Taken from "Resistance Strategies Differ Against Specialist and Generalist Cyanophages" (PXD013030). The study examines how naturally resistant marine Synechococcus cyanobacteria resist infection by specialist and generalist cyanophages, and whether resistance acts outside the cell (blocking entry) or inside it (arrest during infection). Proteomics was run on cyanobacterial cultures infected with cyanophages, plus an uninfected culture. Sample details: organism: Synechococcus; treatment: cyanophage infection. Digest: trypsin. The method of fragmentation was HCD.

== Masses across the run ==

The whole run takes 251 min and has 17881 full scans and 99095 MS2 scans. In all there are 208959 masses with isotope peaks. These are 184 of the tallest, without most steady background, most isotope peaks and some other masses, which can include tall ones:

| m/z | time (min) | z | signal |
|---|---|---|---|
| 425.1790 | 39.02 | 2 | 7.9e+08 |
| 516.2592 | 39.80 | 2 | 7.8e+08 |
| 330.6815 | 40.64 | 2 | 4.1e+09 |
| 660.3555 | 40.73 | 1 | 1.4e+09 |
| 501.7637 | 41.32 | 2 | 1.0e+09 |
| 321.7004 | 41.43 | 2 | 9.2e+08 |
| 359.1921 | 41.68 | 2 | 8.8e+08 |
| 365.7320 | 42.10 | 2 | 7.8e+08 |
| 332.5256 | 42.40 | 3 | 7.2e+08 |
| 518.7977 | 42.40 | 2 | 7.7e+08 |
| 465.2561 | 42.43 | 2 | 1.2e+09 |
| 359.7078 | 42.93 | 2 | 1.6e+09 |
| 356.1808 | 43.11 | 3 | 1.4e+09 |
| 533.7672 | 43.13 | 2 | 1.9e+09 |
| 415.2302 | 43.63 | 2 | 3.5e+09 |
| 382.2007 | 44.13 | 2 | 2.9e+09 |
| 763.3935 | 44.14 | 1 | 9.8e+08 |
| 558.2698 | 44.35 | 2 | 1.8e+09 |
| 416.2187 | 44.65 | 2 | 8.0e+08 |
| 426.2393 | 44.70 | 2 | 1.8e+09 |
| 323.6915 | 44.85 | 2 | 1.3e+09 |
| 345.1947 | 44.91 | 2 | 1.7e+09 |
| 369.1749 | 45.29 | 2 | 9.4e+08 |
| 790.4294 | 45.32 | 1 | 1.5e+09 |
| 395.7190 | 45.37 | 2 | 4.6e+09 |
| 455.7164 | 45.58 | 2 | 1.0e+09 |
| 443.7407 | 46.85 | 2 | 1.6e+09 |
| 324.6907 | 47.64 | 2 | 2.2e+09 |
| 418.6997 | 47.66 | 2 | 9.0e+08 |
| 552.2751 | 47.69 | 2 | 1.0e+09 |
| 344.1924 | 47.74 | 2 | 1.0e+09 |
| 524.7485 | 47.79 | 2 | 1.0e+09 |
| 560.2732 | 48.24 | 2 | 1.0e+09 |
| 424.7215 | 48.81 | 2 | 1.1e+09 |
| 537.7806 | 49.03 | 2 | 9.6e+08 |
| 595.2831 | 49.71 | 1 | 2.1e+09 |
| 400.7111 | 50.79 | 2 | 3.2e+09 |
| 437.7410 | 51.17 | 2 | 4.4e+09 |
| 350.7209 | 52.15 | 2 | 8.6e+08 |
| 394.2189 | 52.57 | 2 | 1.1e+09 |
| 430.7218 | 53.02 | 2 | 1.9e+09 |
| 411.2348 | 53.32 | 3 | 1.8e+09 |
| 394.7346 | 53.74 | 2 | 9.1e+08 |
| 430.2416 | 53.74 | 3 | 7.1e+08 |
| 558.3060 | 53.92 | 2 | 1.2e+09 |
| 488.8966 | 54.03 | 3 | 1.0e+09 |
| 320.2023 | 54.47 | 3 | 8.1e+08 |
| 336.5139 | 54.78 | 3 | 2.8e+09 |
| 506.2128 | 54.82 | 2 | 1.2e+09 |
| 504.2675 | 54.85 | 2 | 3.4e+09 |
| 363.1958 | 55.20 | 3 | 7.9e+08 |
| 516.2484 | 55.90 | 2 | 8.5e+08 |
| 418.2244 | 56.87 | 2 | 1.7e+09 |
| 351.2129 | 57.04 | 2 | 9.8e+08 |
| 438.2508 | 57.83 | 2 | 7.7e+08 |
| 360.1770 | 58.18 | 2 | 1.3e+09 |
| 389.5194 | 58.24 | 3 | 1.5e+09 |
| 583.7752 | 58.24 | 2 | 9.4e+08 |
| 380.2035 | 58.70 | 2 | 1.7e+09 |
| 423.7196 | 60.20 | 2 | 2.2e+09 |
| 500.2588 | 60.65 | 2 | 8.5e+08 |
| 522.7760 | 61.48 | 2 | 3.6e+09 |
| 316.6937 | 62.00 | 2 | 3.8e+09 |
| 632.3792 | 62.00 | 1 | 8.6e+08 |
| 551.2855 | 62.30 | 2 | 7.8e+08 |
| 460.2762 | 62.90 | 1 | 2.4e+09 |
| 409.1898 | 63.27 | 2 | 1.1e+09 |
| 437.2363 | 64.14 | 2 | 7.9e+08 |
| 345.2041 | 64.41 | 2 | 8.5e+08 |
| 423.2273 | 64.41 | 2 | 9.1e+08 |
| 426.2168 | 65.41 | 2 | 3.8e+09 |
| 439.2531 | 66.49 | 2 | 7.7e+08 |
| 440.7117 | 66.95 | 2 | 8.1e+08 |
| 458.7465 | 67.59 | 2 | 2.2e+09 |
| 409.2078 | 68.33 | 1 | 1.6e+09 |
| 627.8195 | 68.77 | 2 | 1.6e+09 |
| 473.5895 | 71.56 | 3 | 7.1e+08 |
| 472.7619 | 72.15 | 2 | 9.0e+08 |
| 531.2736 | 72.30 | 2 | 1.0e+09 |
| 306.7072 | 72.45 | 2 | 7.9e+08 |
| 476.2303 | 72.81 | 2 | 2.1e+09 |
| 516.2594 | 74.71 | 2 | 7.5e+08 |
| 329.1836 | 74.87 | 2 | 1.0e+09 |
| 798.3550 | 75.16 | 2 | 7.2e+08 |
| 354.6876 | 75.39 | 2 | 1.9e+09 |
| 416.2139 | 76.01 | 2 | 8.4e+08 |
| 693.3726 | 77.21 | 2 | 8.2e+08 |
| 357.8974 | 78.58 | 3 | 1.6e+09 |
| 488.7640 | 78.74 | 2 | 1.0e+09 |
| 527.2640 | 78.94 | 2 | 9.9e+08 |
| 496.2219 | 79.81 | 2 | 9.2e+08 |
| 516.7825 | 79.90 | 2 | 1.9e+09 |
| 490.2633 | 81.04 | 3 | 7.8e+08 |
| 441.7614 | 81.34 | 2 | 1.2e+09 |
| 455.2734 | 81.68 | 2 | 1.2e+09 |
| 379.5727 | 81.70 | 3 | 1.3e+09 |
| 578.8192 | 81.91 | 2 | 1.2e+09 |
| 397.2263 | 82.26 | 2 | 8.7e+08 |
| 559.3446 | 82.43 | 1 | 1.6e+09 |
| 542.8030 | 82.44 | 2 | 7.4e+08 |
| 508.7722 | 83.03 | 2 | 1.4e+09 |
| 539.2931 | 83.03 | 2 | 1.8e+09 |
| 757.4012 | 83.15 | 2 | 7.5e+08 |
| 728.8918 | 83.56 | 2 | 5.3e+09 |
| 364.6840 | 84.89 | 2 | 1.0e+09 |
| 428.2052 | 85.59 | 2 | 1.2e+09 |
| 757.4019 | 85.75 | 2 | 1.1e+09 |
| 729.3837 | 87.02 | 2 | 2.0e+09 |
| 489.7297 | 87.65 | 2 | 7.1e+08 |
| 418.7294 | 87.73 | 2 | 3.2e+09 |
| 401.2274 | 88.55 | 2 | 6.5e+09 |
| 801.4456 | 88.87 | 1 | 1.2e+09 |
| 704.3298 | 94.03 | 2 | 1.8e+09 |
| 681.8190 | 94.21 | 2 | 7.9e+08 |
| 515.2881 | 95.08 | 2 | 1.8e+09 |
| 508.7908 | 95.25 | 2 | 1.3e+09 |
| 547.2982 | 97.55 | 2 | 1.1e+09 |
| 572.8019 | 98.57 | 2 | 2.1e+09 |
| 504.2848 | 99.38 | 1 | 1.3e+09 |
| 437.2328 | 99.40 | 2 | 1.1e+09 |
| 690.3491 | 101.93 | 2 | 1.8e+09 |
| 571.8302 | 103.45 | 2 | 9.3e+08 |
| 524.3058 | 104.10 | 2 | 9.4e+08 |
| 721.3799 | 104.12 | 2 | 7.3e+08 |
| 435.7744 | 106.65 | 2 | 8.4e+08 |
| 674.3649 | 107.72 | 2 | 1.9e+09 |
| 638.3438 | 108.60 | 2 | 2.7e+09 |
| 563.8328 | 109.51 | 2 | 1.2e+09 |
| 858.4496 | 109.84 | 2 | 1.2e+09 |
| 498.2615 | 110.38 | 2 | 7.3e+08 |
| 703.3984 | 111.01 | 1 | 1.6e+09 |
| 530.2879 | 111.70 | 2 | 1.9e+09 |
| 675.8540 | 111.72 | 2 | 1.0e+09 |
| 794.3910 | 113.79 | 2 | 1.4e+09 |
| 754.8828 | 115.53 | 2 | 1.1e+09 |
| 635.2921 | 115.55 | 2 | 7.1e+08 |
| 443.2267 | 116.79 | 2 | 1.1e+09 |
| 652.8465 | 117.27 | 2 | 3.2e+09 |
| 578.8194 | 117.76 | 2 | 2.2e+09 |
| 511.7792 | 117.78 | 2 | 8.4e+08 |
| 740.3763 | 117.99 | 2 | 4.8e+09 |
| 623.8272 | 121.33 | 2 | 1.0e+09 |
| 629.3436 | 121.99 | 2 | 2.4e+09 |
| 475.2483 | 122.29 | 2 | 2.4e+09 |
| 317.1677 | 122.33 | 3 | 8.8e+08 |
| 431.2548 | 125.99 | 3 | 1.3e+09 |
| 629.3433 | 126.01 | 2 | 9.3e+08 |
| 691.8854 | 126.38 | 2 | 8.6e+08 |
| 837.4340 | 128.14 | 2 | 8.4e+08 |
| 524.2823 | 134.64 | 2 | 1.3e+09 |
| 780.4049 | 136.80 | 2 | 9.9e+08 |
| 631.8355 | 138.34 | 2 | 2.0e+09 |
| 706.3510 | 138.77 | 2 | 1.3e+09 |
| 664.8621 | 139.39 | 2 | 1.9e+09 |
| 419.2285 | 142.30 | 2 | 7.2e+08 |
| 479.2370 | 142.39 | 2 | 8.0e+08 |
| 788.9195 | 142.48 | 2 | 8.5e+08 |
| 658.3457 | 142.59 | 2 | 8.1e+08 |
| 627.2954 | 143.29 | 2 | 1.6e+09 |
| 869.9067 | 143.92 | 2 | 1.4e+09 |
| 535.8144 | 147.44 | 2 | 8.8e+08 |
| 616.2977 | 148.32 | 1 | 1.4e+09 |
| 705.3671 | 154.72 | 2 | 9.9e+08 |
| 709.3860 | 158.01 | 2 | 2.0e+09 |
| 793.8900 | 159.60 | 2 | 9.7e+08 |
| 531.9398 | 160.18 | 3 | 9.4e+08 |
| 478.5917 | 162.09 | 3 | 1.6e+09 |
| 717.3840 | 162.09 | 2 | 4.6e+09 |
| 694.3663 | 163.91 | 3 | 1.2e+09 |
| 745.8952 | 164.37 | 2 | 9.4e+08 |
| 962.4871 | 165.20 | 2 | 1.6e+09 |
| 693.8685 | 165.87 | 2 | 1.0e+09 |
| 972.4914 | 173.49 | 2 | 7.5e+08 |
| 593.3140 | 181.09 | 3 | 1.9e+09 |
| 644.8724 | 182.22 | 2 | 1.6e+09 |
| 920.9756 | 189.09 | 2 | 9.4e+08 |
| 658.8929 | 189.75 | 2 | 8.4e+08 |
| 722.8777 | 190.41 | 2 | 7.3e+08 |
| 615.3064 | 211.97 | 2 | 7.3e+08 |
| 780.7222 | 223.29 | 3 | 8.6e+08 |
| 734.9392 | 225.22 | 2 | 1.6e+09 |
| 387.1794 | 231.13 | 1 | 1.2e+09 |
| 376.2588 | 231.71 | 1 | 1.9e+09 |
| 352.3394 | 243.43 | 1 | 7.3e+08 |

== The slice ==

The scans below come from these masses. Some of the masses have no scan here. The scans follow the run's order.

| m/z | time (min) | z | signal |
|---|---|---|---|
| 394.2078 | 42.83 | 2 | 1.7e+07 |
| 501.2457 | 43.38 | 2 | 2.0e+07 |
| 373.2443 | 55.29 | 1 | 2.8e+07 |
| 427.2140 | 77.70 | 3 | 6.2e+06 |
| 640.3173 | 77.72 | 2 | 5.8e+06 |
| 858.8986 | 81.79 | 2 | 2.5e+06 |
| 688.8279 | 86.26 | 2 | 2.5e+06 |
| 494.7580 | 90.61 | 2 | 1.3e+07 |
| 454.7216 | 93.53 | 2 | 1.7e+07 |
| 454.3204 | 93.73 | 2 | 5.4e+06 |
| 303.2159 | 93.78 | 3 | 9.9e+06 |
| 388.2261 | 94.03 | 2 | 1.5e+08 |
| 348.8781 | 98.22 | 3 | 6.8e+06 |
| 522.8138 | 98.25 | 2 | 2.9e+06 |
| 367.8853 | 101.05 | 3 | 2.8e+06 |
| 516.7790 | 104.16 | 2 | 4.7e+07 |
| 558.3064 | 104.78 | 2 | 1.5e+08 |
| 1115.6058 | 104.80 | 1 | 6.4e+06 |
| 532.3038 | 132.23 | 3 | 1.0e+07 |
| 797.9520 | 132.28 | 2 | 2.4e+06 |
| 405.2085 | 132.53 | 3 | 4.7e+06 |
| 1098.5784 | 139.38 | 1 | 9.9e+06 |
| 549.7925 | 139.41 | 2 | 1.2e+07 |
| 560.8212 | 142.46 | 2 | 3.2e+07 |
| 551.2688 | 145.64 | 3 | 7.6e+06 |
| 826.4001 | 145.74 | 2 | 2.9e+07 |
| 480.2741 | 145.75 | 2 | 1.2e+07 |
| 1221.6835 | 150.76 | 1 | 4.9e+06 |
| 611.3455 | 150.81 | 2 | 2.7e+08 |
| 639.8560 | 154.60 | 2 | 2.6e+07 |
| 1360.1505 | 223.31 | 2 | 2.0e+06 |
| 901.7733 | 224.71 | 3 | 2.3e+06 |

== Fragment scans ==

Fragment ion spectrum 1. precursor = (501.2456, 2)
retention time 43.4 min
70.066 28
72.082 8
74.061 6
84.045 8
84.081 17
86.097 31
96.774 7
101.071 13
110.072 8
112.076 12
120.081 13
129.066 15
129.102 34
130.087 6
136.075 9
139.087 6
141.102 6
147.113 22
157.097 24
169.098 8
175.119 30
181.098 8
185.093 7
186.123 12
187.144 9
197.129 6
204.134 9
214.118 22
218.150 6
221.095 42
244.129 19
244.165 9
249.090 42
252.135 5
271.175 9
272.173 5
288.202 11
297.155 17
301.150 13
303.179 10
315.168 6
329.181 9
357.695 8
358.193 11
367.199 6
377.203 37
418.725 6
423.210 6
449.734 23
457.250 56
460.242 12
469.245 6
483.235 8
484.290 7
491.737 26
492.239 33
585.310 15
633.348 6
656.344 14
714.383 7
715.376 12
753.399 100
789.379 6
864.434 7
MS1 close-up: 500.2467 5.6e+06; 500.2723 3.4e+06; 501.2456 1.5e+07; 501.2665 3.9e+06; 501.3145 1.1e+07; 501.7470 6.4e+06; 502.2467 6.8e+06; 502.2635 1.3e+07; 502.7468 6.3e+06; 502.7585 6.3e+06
Leading candidate: M(+15.99)TPAQPQGR
Reliability: 0.99
Alternative assignments: none in contention
Annotation: 753.40 (y(7)) | 457.25 (y(4)) | 249.09 (b(2)) | 221.10 (a(2)) | 377.20 (y(7) 2+) | 492.24 (p-H2O 2+) | 175.12 (y(1)) | 70.07 (imm(P)) | 297.16 (internal PAQ) | 585.31 (y(5)) | 656.34 (y(6)) | 101.07 (imm(Q)) | 169.10 (internal PA) | 84.05 (imm(Q-NH3)) | 185.09 (b(2)-CH4SO) | 74.06 (imm(T)) | 418.73 (y(8)-H2O 2+) | 141.10 (internal PA-CO) | 469.25 (p-CH4SO 2+)

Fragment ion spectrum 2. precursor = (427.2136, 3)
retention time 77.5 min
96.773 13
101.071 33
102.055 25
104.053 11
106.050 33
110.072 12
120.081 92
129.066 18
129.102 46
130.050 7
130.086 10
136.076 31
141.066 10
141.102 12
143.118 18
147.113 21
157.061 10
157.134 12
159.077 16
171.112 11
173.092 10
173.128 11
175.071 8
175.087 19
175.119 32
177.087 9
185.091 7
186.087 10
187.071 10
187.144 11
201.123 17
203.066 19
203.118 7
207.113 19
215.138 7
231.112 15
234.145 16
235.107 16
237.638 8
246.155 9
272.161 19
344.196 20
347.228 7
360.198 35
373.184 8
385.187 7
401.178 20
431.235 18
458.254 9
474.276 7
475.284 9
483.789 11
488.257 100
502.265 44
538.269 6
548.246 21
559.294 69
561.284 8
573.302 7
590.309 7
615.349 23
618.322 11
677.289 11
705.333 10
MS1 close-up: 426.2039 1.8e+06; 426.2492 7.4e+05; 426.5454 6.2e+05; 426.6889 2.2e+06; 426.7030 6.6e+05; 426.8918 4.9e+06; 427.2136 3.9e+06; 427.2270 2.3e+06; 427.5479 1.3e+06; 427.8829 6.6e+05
Leading candidate: DREFEQQLSK
Reliability: 0.99
Alternative assignments: none in contention
Annotation: 120.08 (imm(F)) | 129.10 (y(1)-H2O) | 101.07 (imm(Q)) | 102.06 (imm(E)) | 147.11 (y(1)) | 548.25 (b(4)) | 401.18 (b(3)) | 234.15 (y(2)) | 677.29 (b(5)) | 130.09 (y(1)-NH3) | 475.28 (y(4)) | 373.18 (a(3)) | 347.23 (y(3))

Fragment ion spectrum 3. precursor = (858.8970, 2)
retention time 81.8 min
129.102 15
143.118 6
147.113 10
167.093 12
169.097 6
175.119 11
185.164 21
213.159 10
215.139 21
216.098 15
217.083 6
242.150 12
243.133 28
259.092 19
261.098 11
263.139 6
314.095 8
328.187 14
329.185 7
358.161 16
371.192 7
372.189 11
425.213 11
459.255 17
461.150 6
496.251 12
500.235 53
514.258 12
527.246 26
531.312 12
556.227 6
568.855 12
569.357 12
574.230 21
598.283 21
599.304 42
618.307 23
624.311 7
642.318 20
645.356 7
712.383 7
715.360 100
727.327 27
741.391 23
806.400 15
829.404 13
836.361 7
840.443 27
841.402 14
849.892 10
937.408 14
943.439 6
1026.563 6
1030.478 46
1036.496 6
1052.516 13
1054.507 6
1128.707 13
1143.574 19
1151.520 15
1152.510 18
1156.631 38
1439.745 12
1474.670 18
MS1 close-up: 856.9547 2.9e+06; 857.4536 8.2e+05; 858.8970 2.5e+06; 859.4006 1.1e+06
Leading candidate: IEDSEISNNPPGSTKE
Reliability: 0.99
Alternative assignments: none in contention
Annotation: 715.36 (y(7)) | 1030.48 (y(10)) | 243.13 (b(2)) | 618.31 (y(6)) | 574.23 (b(5)) | 215.14 (a(2)) | 1143.57 (y(11)) | 1474.67 (y(14)) | 358.16 (b(3)) | 829.40 (y(8)) | 849.89 (p-H2O 2+) | 943.44 (y(9)) | 461.15 (internal EDSE) | 556.23 (b(5)-H2O)

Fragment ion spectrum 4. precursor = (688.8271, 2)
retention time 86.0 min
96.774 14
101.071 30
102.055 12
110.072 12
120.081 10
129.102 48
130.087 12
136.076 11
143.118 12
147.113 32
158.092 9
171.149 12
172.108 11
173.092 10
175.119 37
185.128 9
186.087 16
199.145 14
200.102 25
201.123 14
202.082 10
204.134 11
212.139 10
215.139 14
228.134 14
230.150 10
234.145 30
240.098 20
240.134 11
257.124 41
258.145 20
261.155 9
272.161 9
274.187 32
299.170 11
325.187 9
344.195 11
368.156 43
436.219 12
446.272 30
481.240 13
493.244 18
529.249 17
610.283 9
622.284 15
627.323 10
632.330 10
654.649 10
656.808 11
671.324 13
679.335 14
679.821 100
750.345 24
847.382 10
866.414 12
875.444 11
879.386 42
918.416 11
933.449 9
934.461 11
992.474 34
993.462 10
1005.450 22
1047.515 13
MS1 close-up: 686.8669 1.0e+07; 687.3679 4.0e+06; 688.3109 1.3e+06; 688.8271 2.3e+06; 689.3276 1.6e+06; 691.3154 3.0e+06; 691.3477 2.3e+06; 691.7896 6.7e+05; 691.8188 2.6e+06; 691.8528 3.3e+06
Leading candidate: QGAQLEQEMQSK
Reliability: 0.99
Alternative assignments: none in contention
Annotation: 679.82 (p-H2O 2+) | 129.10 (y(1)-H2O) | 368.16 (b(4)-NH3) | 879.39 (y(7)) | 257.12 (b(3)) | 992.47 (y(8)) | 147.11 (y(1)) | 234.15 (y(2)) | 101.07 (a(1)) | 200.10 (internal AQ) | 750.35 (y(6)) | 240.10 (b(3)-NH3) | 493.24 (y(4)) | 186.09 (b(2)) | 622.28 (y(5)) | 481.24 (b(5)-NH3) | 102.06 (imm(E)) | 130.09 (y(1)-NH3) | 172.11 (internal AQ-CO) | 344.20 (y(3)-H2O) | 158.09 (a(2)) | 610.28 (b(6)-NH3)

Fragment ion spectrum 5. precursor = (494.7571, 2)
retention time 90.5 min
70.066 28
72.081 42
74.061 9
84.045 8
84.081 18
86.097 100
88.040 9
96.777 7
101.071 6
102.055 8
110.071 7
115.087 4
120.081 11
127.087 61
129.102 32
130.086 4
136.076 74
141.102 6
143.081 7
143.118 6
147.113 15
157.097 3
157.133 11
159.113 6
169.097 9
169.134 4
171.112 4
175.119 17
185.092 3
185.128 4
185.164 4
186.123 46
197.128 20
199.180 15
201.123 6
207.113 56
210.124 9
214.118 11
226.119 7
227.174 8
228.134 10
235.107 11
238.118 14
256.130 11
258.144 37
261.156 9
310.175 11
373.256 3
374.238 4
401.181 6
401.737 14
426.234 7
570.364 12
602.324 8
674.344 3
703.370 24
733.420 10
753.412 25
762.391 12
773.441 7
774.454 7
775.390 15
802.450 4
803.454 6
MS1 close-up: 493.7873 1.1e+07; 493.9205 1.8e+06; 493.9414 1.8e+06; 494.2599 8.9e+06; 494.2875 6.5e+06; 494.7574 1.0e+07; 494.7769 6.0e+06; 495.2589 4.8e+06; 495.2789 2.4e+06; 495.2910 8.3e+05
Leading candidate: unknown

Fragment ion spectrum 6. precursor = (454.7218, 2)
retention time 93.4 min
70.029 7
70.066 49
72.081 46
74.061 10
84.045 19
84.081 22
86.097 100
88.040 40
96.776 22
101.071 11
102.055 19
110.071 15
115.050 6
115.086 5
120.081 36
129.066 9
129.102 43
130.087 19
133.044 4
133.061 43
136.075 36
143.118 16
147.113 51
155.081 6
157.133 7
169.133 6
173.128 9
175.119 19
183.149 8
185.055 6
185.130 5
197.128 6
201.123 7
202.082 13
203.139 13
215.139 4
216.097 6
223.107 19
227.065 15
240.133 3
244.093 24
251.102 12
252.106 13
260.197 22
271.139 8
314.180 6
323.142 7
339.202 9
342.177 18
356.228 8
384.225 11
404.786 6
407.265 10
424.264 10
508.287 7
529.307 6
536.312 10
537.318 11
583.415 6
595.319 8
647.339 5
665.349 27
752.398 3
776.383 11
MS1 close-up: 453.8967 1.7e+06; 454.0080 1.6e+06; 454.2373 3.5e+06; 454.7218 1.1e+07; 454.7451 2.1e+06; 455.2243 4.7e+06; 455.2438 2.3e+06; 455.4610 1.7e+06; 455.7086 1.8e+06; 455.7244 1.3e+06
Leading candidate: DQEEFLK
Reliability: 0.98
Alternative assignments: none in contention
Annotation: 86.10 (imm(L/I)) | 147.11 (y(1)) | 129.10 (y(1)-H2O) | 88.04 (a(1)) | 120.08 (imm(F)) | 665.35 (y(5)) | 244.09 (b(2)) | 84.08 (imm(K-NH3)) | 260.20 (y(2)) | 130.09 (y(1)-NH3) | 84.05 (imm(E-H2O)) | 102.06 (imm(E)) | 227.07 (b(2)-NH3) | 101.07 (imm(Q)) | 776.38 (y(6)-NH3) | 407.27 (y(3)) | 536.31 (y(4)) | 216.10 (a(2)) | 647.34 (y(5)-H2O)

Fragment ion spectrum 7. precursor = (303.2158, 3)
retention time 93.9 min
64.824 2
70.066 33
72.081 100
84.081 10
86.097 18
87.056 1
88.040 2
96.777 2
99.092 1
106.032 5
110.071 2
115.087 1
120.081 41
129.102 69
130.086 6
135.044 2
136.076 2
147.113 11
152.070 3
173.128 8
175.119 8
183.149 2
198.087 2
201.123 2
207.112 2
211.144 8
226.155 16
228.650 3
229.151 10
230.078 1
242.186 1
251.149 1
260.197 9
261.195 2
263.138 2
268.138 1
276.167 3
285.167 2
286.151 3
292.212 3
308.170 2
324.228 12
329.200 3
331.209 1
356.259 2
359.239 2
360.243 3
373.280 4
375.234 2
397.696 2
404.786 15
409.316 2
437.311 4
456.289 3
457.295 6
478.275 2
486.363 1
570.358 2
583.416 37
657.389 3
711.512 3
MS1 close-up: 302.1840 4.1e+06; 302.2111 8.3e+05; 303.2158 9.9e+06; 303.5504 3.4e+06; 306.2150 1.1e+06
Leading candidate: VPKPLILK
Reliability: 0.99
Alternative assignments: none in contention
Annotation: 72.08 (imm(V)) | 129.10 (y(1)-H2O) | 583.42 (y(5)) | 70.07 (imm(P)) | 86.10 (imm(L/I)) | 226.16 (internal PK) | 404.79 (y(7) 2+) | 324.23 (internal PLI) | 147.11 (y(1)) | 84.08 (imm(K-NH3)) | 260.20 (y(2)) | 211.14 (internal PL) | 130.09 (y(1)-NH3) | 373.28 (y(3)) | 437.31 (internal PLIL) | 292.21 (y(5) 2+) | 711.51 (y(6)) | 183.15 (internal PL-CO) | 356.26 (y(6) 2+) | 242.19 (y(2)-H2O) | 486.36 (y(4))

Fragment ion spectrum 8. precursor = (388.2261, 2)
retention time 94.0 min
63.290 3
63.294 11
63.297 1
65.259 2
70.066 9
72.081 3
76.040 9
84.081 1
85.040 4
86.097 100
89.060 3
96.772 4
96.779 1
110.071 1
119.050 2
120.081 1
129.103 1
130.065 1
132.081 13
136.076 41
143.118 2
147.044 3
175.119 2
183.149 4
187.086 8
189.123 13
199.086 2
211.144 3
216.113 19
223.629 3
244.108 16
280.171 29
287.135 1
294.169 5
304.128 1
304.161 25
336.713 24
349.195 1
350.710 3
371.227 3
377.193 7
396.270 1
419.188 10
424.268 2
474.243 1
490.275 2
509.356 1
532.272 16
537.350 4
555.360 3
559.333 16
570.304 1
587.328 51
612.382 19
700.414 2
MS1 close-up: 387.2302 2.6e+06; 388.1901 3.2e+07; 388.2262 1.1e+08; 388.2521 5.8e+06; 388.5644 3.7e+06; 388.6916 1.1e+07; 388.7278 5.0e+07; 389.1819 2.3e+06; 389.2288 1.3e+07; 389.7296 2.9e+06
Leading candidate: YGRPLLG
Reliability: 0.98
Alternative assignments: none in contention
Annotation: 86.10 (imm(L/I)) | 587.33 (b(5)) | 136.08 (imm(Y)) | 612.38 (y(6)) | 559.33 (a(5)) | 189.12 (y(2)) | 70.07 (imm(P)) | 76.04 (y(1)) | 377.19 (b(3)) | 294.17 (b(5) 2+) | 183.15 (internal PL-CO) | 211.14 (internal PL) | 350.71 (b(6) 2+) | 555.36 (y(5)) | 700.41 (b(6)) | 424.27 (internal GRPL) | 474.24 (b(4)) | 349.20 (a(3)) | 570.30 (b(5)-NH3)

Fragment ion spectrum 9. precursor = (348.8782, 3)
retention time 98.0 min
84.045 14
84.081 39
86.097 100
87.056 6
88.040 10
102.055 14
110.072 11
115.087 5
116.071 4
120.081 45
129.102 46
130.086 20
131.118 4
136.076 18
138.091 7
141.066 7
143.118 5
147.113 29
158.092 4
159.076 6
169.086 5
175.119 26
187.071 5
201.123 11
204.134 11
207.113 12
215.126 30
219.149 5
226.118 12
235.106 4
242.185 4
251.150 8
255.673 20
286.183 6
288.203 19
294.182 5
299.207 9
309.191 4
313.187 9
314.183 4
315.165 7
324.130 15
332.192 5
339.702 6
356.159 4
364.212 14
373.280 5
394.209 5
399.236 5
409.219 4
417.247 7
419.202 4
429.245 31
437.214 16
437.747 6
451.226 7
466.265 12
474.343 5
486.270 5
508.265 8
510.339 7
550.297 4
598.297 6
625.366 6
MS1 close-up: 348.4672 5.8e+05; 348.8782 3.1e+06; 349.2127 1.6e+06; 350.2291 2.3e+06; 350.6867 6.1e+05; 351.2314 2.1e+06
Leading candidate: IKLFNPQGK
Reliability: 0.99
Alternative assignments: none in contention
Annotation: 86.10 (imm(L/I)) | 129.10 (y(1)-H2O) | 120.08 (imm(F)) | 84.08 (imm(K-NH3)) | 429.25 (y(4)) | 215.13 (y(4) 2+) | 147.11 (y(1)) | 130.09 (y(1)-NH3) | 84.05 (imm(Q-NH3)) | 204.13 (y(2)) | 315.17 (y(3)-NH3) | 87.06 (imm(N)) | 332.19 (y(3)) | 242.19 (b(2)) | 314.18 (y(3)-H2O)

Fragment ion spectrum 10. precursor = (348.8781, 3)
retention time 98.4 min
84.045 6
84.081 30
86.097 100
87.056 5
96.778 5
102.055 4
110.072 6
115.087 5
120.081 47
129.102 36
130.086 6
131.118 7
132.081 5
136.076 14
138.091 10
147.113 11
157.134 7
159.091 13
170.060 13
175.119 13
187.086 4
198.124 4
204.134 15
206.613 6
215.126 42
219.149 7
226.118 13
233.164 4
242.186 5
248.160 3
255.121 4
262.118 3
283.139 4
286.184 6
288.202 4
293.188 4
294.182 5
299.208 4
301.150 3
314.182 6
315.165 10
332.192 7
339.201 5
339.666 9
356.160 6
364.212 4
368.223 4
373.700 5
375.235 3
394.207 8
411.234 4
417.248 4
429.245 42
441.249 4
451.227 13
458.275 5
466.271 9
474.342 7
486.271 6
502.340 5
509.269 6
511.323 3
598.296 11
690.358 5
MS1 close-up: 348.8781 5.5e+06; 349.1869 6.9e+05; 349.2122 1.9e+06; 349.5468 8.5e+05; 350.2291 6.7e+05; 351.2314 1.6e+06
Same precursor as scan 9 and at about the same time. Shared peaks include scan 9's b(2), y(1), y(2), y(3), y(4) and y(4) 2+.
Leading candidate: IKLFNPQGK
Reliability: 0.99
Alternative assignments: none in contention
Annotation: 86.10 (imm(L/I)) | 120.08 (imm(F)) | 429.25 (y(4)) | 215.13 (y(4) 2+) | 129.10 (y(1)-H2O) | 84.08 (imm(K-NH3)) | 204.13 (y(2)) | 226.12 (internal PQ) | 147.11 (y(1)) | 315.17 (y(3)-NH3) | 466.27 (y(8) 2+) | 474.34 (a(4)) | 332.19 (y(3)) | 130.09 (y(1)-NH3) | 314.18 (y(3)-H2O) | 84.05 (imm(Q-NH3)) | 206.61 (y(4)-NH3 2+) | 690.36 (y(6)) | 242.19 (b(2)) | 87.06 (imm(N)) | 502.34 (b(4)) | 198.12 (internal PQ-CO) | 411.23 (y(4)-H2O) | 441.25 (b(8)-NH3 2+) | 283.14 (internal PQG) | 262.12 (internal FN)

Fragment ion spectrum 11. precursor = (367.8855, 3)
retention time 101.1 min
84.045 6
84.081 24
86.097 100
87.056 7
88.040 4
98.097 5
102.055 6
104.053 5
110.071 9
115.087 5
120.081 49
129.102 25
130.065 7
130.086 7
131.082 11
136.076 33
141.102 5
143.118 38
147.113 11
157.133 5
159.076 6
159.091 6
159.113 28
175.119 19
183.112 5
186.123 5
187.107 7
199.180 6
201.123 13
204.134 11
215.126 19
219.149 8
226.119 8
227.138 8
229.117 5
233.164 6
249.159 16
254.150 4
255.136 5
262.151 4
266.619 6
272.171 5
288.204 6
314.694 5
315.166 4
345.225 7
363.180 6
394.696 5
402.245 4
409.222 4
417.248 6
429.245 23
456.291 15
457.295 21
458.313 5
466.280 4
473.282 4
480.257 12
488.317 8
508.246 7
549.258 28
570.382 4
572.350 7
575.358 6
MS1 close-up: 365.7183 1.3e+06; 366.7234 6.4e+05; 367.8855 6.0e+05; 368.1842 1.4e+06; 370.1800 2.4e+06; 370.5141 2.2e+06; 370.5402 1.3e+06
Compared with scan 9, the neutral mass is about 57.02 Da heavier. Recurring here: that scan's y(1), y(2), y(4) and y(4) 2+.
Leading candidate: (+57.02)-IKLFNPQGK
Reliability: 0.60
Alternative assignments: IK(+57.02)LFNPQGK (0.10); another sequence or form (0.30)
Same sequence; the site is what is uncertain.
Annotation for the leading candidate: 86.10 (imm(L/I)) | 120.08 (imm(F)) | 143.12 (a(1)) | 129.10 (y(1)-H2O) | 84.08 (imm(K-NH3)) | 429.25 (y(4)) | 215.13 (y(4) 2+) | 147.11 (y(1)) | 204.13 (y(2)) | 130.09 (y(1)-NH3) | 87.06 (imm(N)) | 187.11 (y(2)-NH3) | 84.05 (imm(Q-NH3)) | 141.10 (b(2)-H2O 2+) | 186.12 (y(2)-H2O) | 315.17 (y(3)-NH3)

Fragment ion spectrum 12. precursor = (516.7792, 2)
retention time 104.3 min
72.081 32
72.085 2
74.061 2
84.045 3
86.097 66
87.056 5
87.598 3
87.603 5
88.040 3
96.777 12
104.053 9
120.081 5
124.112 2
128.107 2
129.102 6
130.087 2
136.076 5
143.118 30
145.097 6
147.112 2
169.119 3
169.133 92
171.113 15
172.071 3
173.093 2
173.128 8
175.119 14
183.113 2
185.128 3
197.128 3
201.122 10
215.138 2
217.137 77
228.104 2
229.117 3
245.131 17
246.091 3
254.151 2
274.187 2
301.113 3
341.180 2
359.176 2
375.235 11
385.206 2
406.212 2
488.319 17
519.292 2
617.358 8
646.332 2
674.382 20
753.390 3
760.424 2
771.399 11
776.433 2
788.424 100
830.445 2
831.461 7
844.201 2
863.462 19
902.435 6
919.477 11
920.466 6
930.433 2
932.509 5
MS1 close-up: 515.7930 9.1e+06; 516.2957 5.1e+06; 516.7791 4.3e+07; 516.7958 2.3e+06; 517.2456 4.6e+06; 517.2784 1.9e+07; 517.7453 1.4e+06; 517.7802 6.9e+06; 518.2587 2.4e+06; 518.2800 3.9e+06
Leading candidate: LMNGEITVR
Reliability: 0.99
Alternative assignments: none in contention
Annotation: 788.42 (y(7)) | 217.14 (a(2)) | 86.10 (imm(L/I)) | 72.08 (imm(V)) | 674.38 (y(6)) | 488.32 (y(4)) | 245.13 (b(2)) | 175.12 (y(1)) | 771.40 (y(7)-NH3) | 375.24 (y(3)) | 201.12 (internal TV) | 104.05 (imm(M)) | 173.13 (internal TV-CO) | 617.36 (y(5)) | 902.44 (y(8)-NH3) | 87.06 (imm(N)) | 197.13 (internal IT-H2O) | 301.11 (internal NGE) | 172.07 (internal NG) | 246.09 (internal MN) | 84.05 (imm(E-H2O)) | 183.11 (internal TV-H2O) | 274.19 (y(2)) | 74.06 (imm(T)) | 215.14 (internal IT) | 359.18 (b(3))

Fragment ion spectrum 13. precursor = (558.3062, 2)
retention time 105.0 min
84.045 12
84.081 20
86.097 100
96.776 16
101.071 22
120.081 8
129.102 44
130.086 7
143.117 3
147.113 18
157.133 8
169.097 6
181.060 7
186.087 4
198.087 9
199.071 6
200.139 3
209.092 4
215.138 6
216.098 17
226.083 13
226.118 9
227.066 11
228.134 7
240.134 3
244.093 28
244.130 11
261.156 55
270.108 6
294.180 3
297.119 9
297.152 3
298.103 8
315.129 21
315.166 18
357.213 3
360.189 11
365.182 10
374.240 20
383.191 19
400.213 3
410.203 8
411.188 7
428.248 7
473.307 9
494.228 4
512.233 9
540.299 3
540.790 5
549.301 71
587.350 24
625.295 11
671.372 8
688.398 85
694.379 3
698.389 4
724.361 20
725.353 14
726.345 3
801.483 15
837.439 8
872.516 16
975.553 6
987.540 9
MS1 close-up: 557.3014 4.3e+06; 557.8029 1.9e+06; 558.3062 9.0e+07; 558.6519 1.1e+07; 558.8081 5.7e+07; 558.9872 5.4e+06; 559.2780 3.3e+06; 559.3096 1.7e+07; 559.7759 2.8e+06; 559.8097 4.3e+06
Leading candidate: QDAITNVINK
Reliability: 0.99
Alternative assignments: none in contention
Annotation: 86.10 (imm(L/I)) | 688.40 (y(6)) | 549.30 (p-H2O 2+) | 261.16 (y(2)) | 129.10 (y(1)-H2O) | 244.09 (b(2)) | 587.35 (y(5)) | 101.07 (a(1)) | 315.13 (b(3)) | 84.08 (imm(K-NH3)) | 724.36 (b(7)-H2O) | 374.24 (y(3)) | 147.11 (y(1)) | 315.17 (internal TNV) | 216.10 (a(2)) | 872.52 (y(8)) | 801.48 (y(7)) | 725.35 (b(7)-NH3) | 226.08 (b(2)-H2O) | 84.05 (imm(Q-NH3)) | 227.07 (b(2)-NH3) | 244.13 (y(2)-NH3) | 625.30 (b(6)-H2O) | 987.54 (y(9)) | 297.12 (b(3)-H2O) | 473.31 (y(4)) | 512.23 (b(5)-NH3) | 410.20 (b(4)-H2O) | 298.10 (b(3)-NH3) | 837.44 (b(8)-H2O) | 671.37 (y(6)-NH3) | 411.19 (b(4)-NH3) | 130.09 (y(1)-NH3) | 428.25 (y(8)-NH3 2+) | 228.13 (internal IN) | 215.14 (internal IT) | 294.18 (y(5) 2+) | 357.21 (y(3)-NH3) | 200.14 (internal IN-CO)

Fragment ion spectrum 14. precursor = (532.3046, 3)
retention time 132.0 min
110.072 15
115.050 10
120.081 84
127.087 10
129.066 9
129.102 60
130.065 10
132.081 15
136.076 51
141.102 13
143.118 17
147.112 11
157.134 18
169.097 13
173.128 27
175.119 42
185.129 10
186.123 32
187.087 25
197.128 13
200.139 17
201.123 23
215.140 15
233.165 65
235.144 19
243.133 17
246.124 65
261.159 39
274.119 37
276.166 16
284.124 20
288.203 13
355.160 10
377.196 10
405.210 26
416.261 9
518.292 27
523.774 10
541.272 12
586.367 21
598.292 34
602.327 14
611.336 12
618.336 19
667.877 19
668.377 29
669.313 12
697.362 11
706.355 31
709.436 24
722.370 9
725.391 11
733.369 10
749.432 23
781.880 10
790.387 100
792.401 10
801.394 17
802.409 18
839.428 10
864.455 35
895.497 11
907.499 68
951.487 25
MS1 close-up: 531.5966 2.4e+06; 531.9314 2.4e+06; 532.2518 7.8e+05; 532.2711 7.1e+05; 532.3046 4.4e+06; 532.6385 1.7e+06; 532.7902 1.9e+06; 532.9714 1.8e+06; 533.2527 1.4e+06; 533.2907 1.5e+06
Leading candidate: IFIEGKPLVGPGPDR
Reliability: 0.99
Alternative assignments: none in contention
Annotation: 120.08 (imm(F)) | 907.50 (y(9)) | 233.17 (a(2)) | 175.12 (y(1)) | 261.16 (b(2)) | 598.29 (y(6)) | 668.38 (y(13) 2+ isotope) | 667.88 (y(13) 2+) | 602.33 (y(12)-H2O 2+) | 611.34 (y(12) 2+) | 541.27 (y(5)) | 697.36 (y(7))

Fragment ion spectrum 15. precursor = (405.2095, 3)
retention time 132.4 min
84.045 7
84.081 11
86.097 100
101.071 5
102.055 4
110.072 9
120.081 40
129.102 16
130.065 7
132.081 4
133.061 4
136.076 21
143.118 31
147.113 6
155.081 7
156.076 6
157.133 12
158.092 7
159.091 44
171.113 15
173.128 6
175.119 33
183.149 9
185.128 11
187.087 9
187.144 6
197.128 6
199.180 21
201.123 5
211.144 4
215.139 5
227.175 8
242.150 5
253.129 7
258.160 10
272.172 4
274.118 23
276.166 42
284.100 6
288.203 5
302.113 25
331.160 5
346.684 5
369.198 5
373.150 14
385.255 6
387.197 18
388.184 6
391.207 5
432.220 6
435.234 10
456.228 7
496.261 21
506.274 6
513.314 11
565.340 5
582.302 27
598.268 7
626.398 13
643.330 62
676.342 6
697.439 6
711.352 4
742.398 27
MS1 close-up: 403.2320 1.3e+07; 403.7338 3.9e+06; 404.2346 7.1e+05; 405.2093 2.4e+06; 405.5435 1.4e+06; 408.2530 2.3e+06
Leading candidate: VADWVFSRPH
Reliability: 0.99
Alternative assignments: none in contention
Annotation: 643.33 (y(5)) | 159.09 (imm(W)) | 120.08 (imm(F)) | 143.12 (a(2)) | 742.40 (y(6)) | 496.26 (y(4)) | 171.11 (b(2)) | 373.15 (internal ADW) | 110.07 (imm(H)) | 253.13 (y(2)) | 456.23 (y(7)-NH3 2+) | 156.08 (y(1)) | 391.21 (internal FSR)

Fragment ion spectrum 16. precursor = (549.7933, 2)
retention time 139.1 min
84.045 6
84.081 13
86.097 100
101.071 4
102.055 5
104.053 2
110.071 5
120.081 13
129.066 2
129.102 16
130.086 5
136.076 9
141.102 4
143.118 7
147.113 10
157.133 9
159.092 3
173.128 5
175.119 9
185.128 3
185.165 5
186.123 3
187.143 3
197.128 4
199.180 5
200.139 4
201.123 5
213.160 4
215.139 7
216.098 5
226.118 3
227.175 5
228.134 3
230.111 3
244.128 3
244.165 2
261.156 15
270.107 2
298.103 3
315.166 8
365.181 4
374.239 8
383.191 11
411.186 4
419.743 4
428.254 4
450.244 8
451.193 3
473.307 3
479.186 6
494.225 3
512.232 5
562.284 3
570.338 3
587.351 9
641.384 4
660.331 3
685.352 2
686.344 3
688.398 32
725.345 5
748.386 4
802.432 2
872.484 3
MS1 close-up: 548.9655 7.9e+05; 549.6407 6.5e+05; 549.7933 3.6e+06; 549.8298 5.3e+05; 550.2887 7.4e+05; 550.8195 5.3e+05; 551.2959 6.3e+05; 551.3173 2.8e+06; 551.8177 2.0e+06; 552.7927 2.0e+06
Against scan 13, the neutral mass is about 17.03 Da lighter. The peaks in common include that scan's y(1), y(2), y(3), y(4), y(5) and y(6). Shifted by that mass: scan 13's b(3) to 298.10.
Leading candidate: (-17.03)-QDAITNVINK
Reliability: 0.99
Alternative assignments: none in contention
Annotation: 86.10 (imm(L/I)) | 688.40 (y(6)) | 129.10 (y(1)-H2O) | 261.16 (y(2)) | 84.08 (imm(K-NH3)) | 383.19 (a(4)) | 147.11 (y(1)) | 587.35 (y(5)) | 157.13 (internal AI-CO) | 315.17 (internal TNV) | 374.24 (y(3)) | 215.14 (internal IT) | 84.05 (a(1)) | 130.09 (y(1)-NH3) | 185.17 (internal VI-CO) | 725.35 (b(7)) | 512.23 (b(5)) | 216.10 (internal TN) | 101.07 (imm(Q)) | 411.19 (b(4)) | 428.25 (y(8)-NH3 2+) | 200.14 (internal IN-CO) | 213.16 (internal VI) | 197.13 (internal IT-H2O) | 473.31 (y(4)) | 187.14 (internal IT-CO) | 185.13 (internal AI) | 494.23 (b(5)-H2O) | 228.13 (internal IN) | 298.10 (b(3)) | 244.13 (y(2)-NH3) | 270.11 (a(3))

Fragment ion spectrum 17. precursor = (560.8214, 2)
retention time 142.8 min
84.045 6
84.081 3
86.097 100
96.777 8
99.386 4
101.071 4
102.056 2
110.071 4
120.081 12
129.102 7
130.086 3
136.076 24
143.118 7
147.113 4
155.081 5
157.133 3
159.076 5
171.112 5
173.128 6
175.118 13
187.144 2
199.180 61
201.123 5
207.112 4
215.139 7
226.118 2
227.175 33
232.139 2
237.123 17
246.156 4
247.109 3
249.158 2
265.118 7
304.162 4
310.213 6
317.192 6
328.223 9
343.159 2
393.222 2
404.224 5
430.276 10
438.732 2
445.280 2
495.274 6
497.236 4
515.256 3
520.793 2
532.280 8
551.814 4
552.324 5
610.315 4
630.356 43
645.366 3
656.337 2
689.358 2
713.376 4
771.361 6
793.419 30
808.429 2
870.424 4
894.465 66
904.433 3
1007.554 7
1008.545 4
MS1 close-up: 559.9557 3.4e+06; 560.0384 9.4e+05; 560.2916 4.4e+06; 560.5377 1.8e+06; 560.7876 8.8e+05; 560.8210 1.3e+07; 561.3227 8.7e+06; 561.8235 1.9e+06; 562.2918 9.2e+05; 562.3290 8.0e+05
Leading candidate: LLTYAELAAR
Reliability: 0.99
Alternative assignments: none in contention
Annotation: 86.10 (imm(L/I)) | 894.47 (y(8)) | 199.18 (a(2)) | 630.36 (y(6)) | 227.18 (b(2)) | 793.42 (y(7)) | 136.08 (imm(Y)) | 237.12 (internal TY-CO) | 175.12 (y(1)) | 430.28 (y(4)) | 328.22 (b(3)) | 265.12 (internal TY) | 1007.55 (y(9)) | 215.14 (internal LT) | 310.21 (b(3)-H2O) | 317.19 (y(3)) | 495.27 (y(9)-H2O 2+) | 84.05 (imm(E-H2O)) | 551.81 (p-H2O 2+) | 246.16 (y(2)) | 247.11 (internal TY-H2O) | 438.73 (y(8)-H2O 2+) | 187.14 (internal LT-CO) | 102.06 (imm(E))

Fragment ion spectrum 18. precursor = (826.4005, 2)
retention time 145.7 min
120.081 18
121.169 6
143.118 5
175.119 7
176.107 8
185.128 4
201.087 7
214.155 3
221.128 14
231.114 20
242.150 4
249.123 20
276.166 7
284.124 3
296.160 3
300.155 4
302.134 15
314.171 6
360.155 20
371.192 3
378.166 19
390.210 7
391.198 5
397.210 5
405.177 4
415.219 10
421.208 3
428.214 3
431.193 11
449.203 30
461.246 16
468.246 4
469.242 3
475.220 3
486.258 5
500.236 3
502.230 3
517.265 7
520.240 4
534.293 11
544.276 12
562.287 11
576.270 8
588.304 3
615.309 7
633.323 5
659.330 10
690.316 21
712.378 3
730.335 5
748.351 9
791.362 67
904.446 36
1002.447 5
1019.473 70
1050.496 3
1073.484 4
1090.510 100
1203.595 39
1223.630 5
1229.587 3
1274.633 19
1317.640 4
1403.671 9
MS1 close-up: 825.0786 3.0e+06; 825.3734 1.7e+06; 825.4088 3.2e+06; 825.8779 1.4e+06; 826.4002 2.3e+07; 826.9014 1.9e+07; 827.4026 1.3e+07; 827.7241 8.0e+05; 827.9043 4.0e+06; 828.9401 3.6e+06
Leading candidate: FTEALADITNDANTR
Reliability: 0.99
Alternative assignments: none in contention
Annotation: 1090.51 (y(10)) | 1019.47 (y(9)) | 791.36 (y(7)) | 1203.60 (y(11)) | 904.45 (y(8)) | 449.20 (b(4)) | 690.32 (y(6)) | 249.12 (b(2)) | 360.16 (b(3)-H2O) | 231.11 (b(2)-H2O) | 1274.63 (y(12)) | 378.17 (b(3)) | 120.08 (imm(F)) | 461.25 (y(4)) | 302.13 (internal TEA) | 221.13 (a(2)) | 544.28 (b(5)-H2O) | 431.19 (b(4)-H2O) | 562.29 (b(5)) | 534.29 (a(5)) | 415.22 (internal TEAL) | 1403.67 (y(13)) | 748.35 (b(7)) | 576.27 (y(5)) | 615.31 (b(6)-H2O) | 201.09 (internal EA) | 175.12 (y(1)) | 390.21 (y(3)) | 276.17 (y(2)) | 314.17 (internal EAL) | 730.34 (b(7)-H2O) | 1002.45 (y(9)-NH3) | 633.32 (b(6)) | 1073.48 (y(10)-NH3) | 185.13 (internal AL) | 300.16 (internal LAD) | 296.16 (internal EAL-H2O) | 284.12 (internal TEA-H2O) | 421.21 (a(4)) | 371.19 (internal ALAD)

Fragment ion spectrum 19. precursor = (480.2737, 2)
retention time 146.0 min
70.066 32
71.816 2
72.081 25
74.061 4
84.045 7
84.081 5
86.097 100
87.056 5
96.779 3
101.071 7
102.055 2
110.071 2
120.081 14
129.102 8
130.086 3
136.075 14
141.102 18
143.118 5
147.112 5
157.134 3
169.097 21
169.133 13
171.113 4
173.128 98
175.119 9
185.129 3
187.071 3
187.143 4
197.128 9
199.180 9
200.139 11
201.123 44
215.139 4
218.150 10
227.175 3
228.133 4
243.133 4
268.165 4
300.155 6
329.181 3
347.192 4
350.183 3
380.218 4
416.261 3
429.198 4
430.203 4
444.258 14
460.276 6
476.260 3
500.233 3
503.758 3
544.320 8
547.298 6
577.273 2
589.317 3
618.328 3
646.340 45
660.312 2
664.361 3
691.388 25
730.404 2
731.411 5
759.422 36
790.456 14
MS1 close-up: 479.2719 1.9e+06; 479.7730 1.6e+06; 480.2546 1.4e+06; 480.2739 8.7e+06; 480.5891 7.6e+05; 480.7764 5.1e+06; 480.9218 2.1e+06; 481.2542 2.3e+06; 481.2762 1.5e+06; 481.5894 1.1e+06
Leading candidate: SLIGELEAK
Reliability: 0.99
Alternative assignments: none in contention
Annotation: 86.10 (imm(L/I)) | 173.13 (a(2)) | 646.34 (y(6)) | 201.12 (b(2)) | 759.42 (y(7)) | 200.14 (y(2)-H2O) | 218.15 (y(2)) | 199.18 (internal LI-CO) | 129.10 (y(1)-H2O) | 84.05 (imm(E-H2O)) | 300.16 (internal IGE) | 460.28 (y(4)) | 147.11 (y(1)) | 143.12 (internal IG-CO) | 84.08 (imm(K-NH3)) | 243.13 (internal EL) | 215.14 (internal EL-CO) | 380.22 (y(7) 2+) | 171.11 (internal IG) | 429.20 (internal GELE) | 347.19 (y(3)) | 589.32 (y(5)) | 227.18 (internal LI) | 329.18 (y(3)-H2O) | 130.09 (y(1)-NH3) | 187.07 (internal GE) | 102.06 (imm(E))

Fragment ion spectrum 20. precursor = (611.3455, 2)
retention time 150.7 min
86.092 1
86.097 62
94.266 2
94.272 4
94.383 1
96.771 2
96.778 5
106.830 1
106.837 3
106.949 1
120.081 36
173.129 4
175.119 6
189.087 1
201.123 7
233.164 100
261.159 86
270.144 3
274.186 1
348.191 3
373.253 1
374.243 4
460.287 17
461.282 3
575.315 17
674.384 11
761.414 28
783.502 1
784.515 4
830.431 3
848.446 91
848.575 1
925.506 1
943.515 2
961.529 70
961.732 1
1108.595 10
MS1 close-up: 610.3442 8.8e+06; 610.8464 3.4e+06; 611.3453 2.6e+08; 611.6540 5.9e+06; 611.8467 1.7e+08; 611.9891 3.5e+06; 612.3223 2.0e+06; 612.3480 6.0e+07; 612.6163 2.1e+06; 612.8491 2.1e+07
Leading candidate: IFISSVDSVVR
Reliability: 0.99
Alternative assignments: none in contention
Annotation: 233.16 (a(2)) | 848.45 (y(8)) | 261.16 (b(2)) | 961.53 (y(9)) | 86.10 (imm(L/I)) | 120.08 (imm(F)) | 761.41 (y(7)) | 575.32 (y(5)) | 460.29 (y(4)) | 674.38 (y(6)) | 1108.60 (y(10)) | 201.12 (internal IS) | 175.12 (y(1)) | 374.24 (b(3)) | 173.13 (internal IS-CO) | 348.19 (internal FIS) | 830.43 (y(8)-H2O) | 943.52 (y(9)-H2O) | 274.19 (y(2)) | 373.25 (y(3))

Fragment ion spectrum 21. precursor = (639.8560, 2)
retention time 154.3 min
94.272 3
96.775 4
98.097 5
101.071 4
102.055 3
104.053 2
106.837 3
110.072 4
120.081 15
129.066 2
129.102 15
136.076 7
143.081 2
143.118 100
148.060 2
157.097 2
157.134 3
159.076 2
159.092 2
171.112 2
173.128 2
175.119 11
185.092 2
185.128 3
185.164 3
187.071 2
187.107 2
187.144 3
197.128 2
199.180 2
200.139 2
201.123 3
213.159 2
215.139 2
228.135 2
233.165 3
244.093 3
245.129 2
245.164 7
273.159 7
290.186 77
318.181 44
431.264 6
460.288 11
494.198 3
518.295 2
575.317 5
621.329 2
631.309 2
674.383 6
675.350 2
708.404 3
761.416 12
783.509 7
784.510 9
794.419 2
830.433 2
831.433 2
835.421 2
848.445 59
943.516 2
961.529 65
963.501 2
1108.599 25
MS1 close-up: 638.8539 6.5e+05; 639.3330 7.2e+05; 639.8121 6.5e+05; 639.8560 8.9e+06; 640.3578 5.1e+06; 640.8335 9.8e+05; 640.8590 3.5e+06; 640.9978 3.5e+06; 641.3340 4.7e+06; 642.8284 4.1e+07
Compared with scan 20, this peptide measures about 57.02 Da heavier. The peaks in common include scan 20's y(1), y(4), y(5), y(6), y(7), y(8), y(9) and y(10). Moved by the same mass: scan 20's b(2) to 318.18, b(3) to 431.26.
Leading candidate: (+57.02)-IFISSVDSVVR
Reliability: 0.85
Alternative assignments: another sequence or form (0.15)
Annotation: 143.12 (a(1)) | 290.19 (a(2)) | 961.53 (y(9)) | 848.45 (y(8)) | 318.18 (b(2)) | 1108.60 (y(10)) | 120.08 (imm(F)) | 761.42 (y(7)) | 460.29 (y(4)) | 175.12 (y(1)) | 431.26 (b(3)) | 674.38 (y(6)) | 575.32 (y(5)) | 201.12 (internal IS) | 171.11 (b(1)) | 173.13 (internal IS-CO) | 943.52 (y(9)-H2O) | 518.30 (b(4)) | 187.11 (internal SV) | 830.43 (y(8)-H2O)

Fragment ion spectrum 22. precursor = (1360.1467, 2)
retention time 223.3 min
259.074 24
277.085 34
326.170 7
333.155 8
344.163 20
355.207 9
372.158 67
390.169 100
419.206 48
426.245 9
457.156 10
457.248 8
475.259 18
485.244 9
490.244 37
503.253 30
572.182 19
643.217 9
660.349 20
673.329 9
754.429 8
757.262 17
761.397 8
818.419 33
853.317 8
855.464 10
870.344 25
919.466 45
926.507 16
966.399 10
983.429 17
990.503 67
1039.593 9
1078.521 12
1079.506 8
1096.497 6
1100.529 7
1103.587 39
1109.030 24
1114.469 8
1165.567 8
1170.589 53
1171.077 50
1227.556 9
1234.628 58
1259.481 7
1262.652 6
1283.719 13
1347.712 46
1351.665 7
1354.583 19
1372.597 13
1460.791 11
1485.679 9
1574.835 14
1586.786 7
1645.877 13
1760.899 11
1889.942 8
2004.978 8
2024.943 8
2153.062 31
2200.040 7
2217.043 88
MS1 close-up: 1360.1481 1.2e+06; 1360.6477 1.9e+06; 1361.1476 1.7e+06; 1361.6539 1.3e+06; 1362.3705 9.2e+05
Leading candidate: EM(+15.99)LLPDDEDANIIMLATGTGIAPM(+15.99)R
Reliability: 0.99
Alternative assignments: none in contention
Annotation: 390.17 (b(3)) | 2217.04 (y(21)) | 990.50 (y(10)) | 372.16 (b(3)-H2O) | 1234.63 (y(12)) | 419.21 (y(3)) | 1347.71 (y(13)) | 919.47 (y(9)) | 1103.59 (y(11)) | 490.24 (y(4)) | 277.09 (b(2)) | 818.42 (y(8)) | 2153.06 (y(21)-CH4SO) | 503.25 (b(4)) | 1109.03 (y(21) 2+) | 259.07 (b(2)-H2O) | 660.35 (y(6)) | 572.18 (internal PDDED) | 1354.58 (b(12)-H2O) | 475.26 (a(4)) | 926.51 (y(10)-CH4SO) | 1574.84 (y(15)) | 1645.88 (y(16)) | 1372.60 (b(12)) | 1283.72 (y(13)-CH4SO) | 1760.90 (y(17)) | 1460.79 (y(14)) | 855.46 (y(9)-CH4SO) | 457.16 (internal PDDE) | 485.24 (b(4)-H2O) | 1485.68 (b(13)) | 643.22 (internal PDDEDA) | 426.25 (y(4)-CH4SO) | 355.21 (y(3)-CH4SO) | 1039.59 (y(11)-CH4SO) | 761.40 (y(7)) | 1165.57 (y(22) 2+) | 1889.94 (y(18)) | 2004.98 (y(19)) | 326.17 (b(3)-CH4SO) | 2200.04 (y(21)-NH3)

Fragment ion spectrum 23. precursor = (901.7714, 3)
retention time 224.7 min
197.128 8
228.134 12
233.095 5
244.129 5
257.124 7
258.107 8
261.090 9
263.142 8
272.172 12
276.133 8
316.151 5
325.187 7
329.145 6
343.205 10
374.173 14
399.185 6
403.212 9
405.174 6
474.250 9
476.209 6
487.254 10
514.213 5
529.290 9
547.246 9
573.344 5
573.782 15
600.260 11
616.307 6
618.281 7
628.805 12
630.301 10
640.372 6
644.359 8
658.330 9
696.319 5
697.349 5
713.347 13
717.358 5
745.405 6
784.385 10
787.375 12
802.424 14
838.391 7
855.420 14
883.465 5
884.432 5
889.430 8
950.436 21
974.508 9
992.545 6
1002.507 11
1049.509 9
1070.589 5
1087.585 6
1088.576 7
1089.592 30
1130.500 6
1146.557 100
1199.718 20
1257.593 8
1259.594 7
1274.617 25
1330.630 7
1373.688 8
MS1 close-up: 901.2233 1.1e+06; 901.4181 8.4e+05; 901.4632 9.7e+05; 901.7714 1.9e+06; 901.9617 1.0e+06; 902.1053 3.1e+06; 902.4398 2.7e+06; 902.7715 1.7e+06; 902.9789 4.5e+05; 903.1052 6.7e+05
Compared with scan 22, the neutral mass is about 15.99 Da lighter. Shifted by that mass: that scan's b(3) to 374.17, b(4) to 487.25, y(3) to 403.21, y(4) to 474.25, y(6) to 644.36.
Leading candidate: EMLLPDDEDANIIM(+15.99)LATGTGIAPMR
Reliability: 0.90
Alternative assignments: none in contention
Annotation: 374.17 (b(3)) | 802.42 (y(8)) | 487.25 (b(4)) | 261.09 (b(2)) | 403.21 (y(3)) | 474.25 (y(4)) | 974.51 (y(10)) | 644.36 (y(6)) | 745.41 (y(7)) | 1087.59 (y(11)) | 233.10 (a(2))

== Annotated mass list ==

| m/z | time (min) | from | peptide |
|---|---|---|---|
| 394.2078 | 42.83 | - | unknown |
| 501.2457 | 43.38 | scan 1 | M(+15.99)TPAQPQGR |
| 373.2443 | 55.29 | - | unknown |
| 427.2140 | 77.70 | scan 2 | DREFEQQLSK |
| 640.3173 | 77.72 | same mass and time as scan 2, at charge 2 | DREFEQQLSK |
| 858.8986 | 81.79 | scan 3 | IEDSEISNNPPGSTKE |
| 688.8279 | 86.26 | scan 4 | QGAQLEQEMQSK |
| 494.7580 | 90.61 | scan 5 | unknown |
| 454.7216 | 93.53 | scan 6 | DQEEFLK |
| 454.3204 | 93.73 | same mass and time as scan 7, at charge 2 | VPKPLILK |
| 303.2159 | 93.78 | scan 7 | VPKPLILK |
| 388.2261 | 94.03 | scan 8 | YGRPLLG |
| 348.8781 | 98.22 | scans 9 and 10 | IKLFNPQGK |
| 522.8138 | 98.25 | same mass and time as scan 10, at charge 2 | IKLFNPQGK |
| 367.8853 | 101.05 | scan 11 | (+57.02)-IKLFNPQGK (uncertain) |
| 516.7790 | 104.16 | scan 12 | LMNGEITVR |
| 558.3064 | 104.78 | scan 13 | QDAITNVINK |
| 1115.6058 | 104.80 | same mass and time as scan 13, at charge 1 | QDAITNVINK |
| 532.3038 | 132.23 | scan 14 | IFIEGKPLVGPGPDR |
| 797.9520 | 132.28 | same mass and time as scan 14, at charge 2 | IFIEGKPLVGPGPDR |
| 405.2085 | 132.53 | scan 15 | VADWVFSRPH |
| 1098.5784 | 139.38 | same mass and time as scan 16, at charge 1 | (-17.03)-QDAITNVINK |
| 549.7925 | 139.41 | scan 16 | (-17.03)-QDAITNVINK |
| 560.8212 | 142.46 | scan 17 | LLTYAELAAR |
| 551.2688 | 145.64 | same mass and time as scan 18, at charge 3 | FTEALADITNDANTR |
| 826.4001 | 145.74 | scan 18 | FTEALADITNDANTR |
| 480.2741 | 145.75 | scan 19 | SLIGELEAK |
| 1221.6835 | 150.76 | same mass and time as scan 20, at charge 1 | IFISSVDSVVR |
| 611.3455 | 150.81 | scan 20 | IFISSVDSVVR |
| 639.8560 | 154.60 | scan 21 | (+57.02)-IFISSVDSVVR |
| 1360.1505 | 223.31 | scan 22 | EM(+15.99)LLPDDEDANIIMLATGTGIAPM(+15.99)R |
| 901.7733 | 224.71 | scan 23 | EMLLPDDEDANIIM(+15.99)LATGTGIAPMR |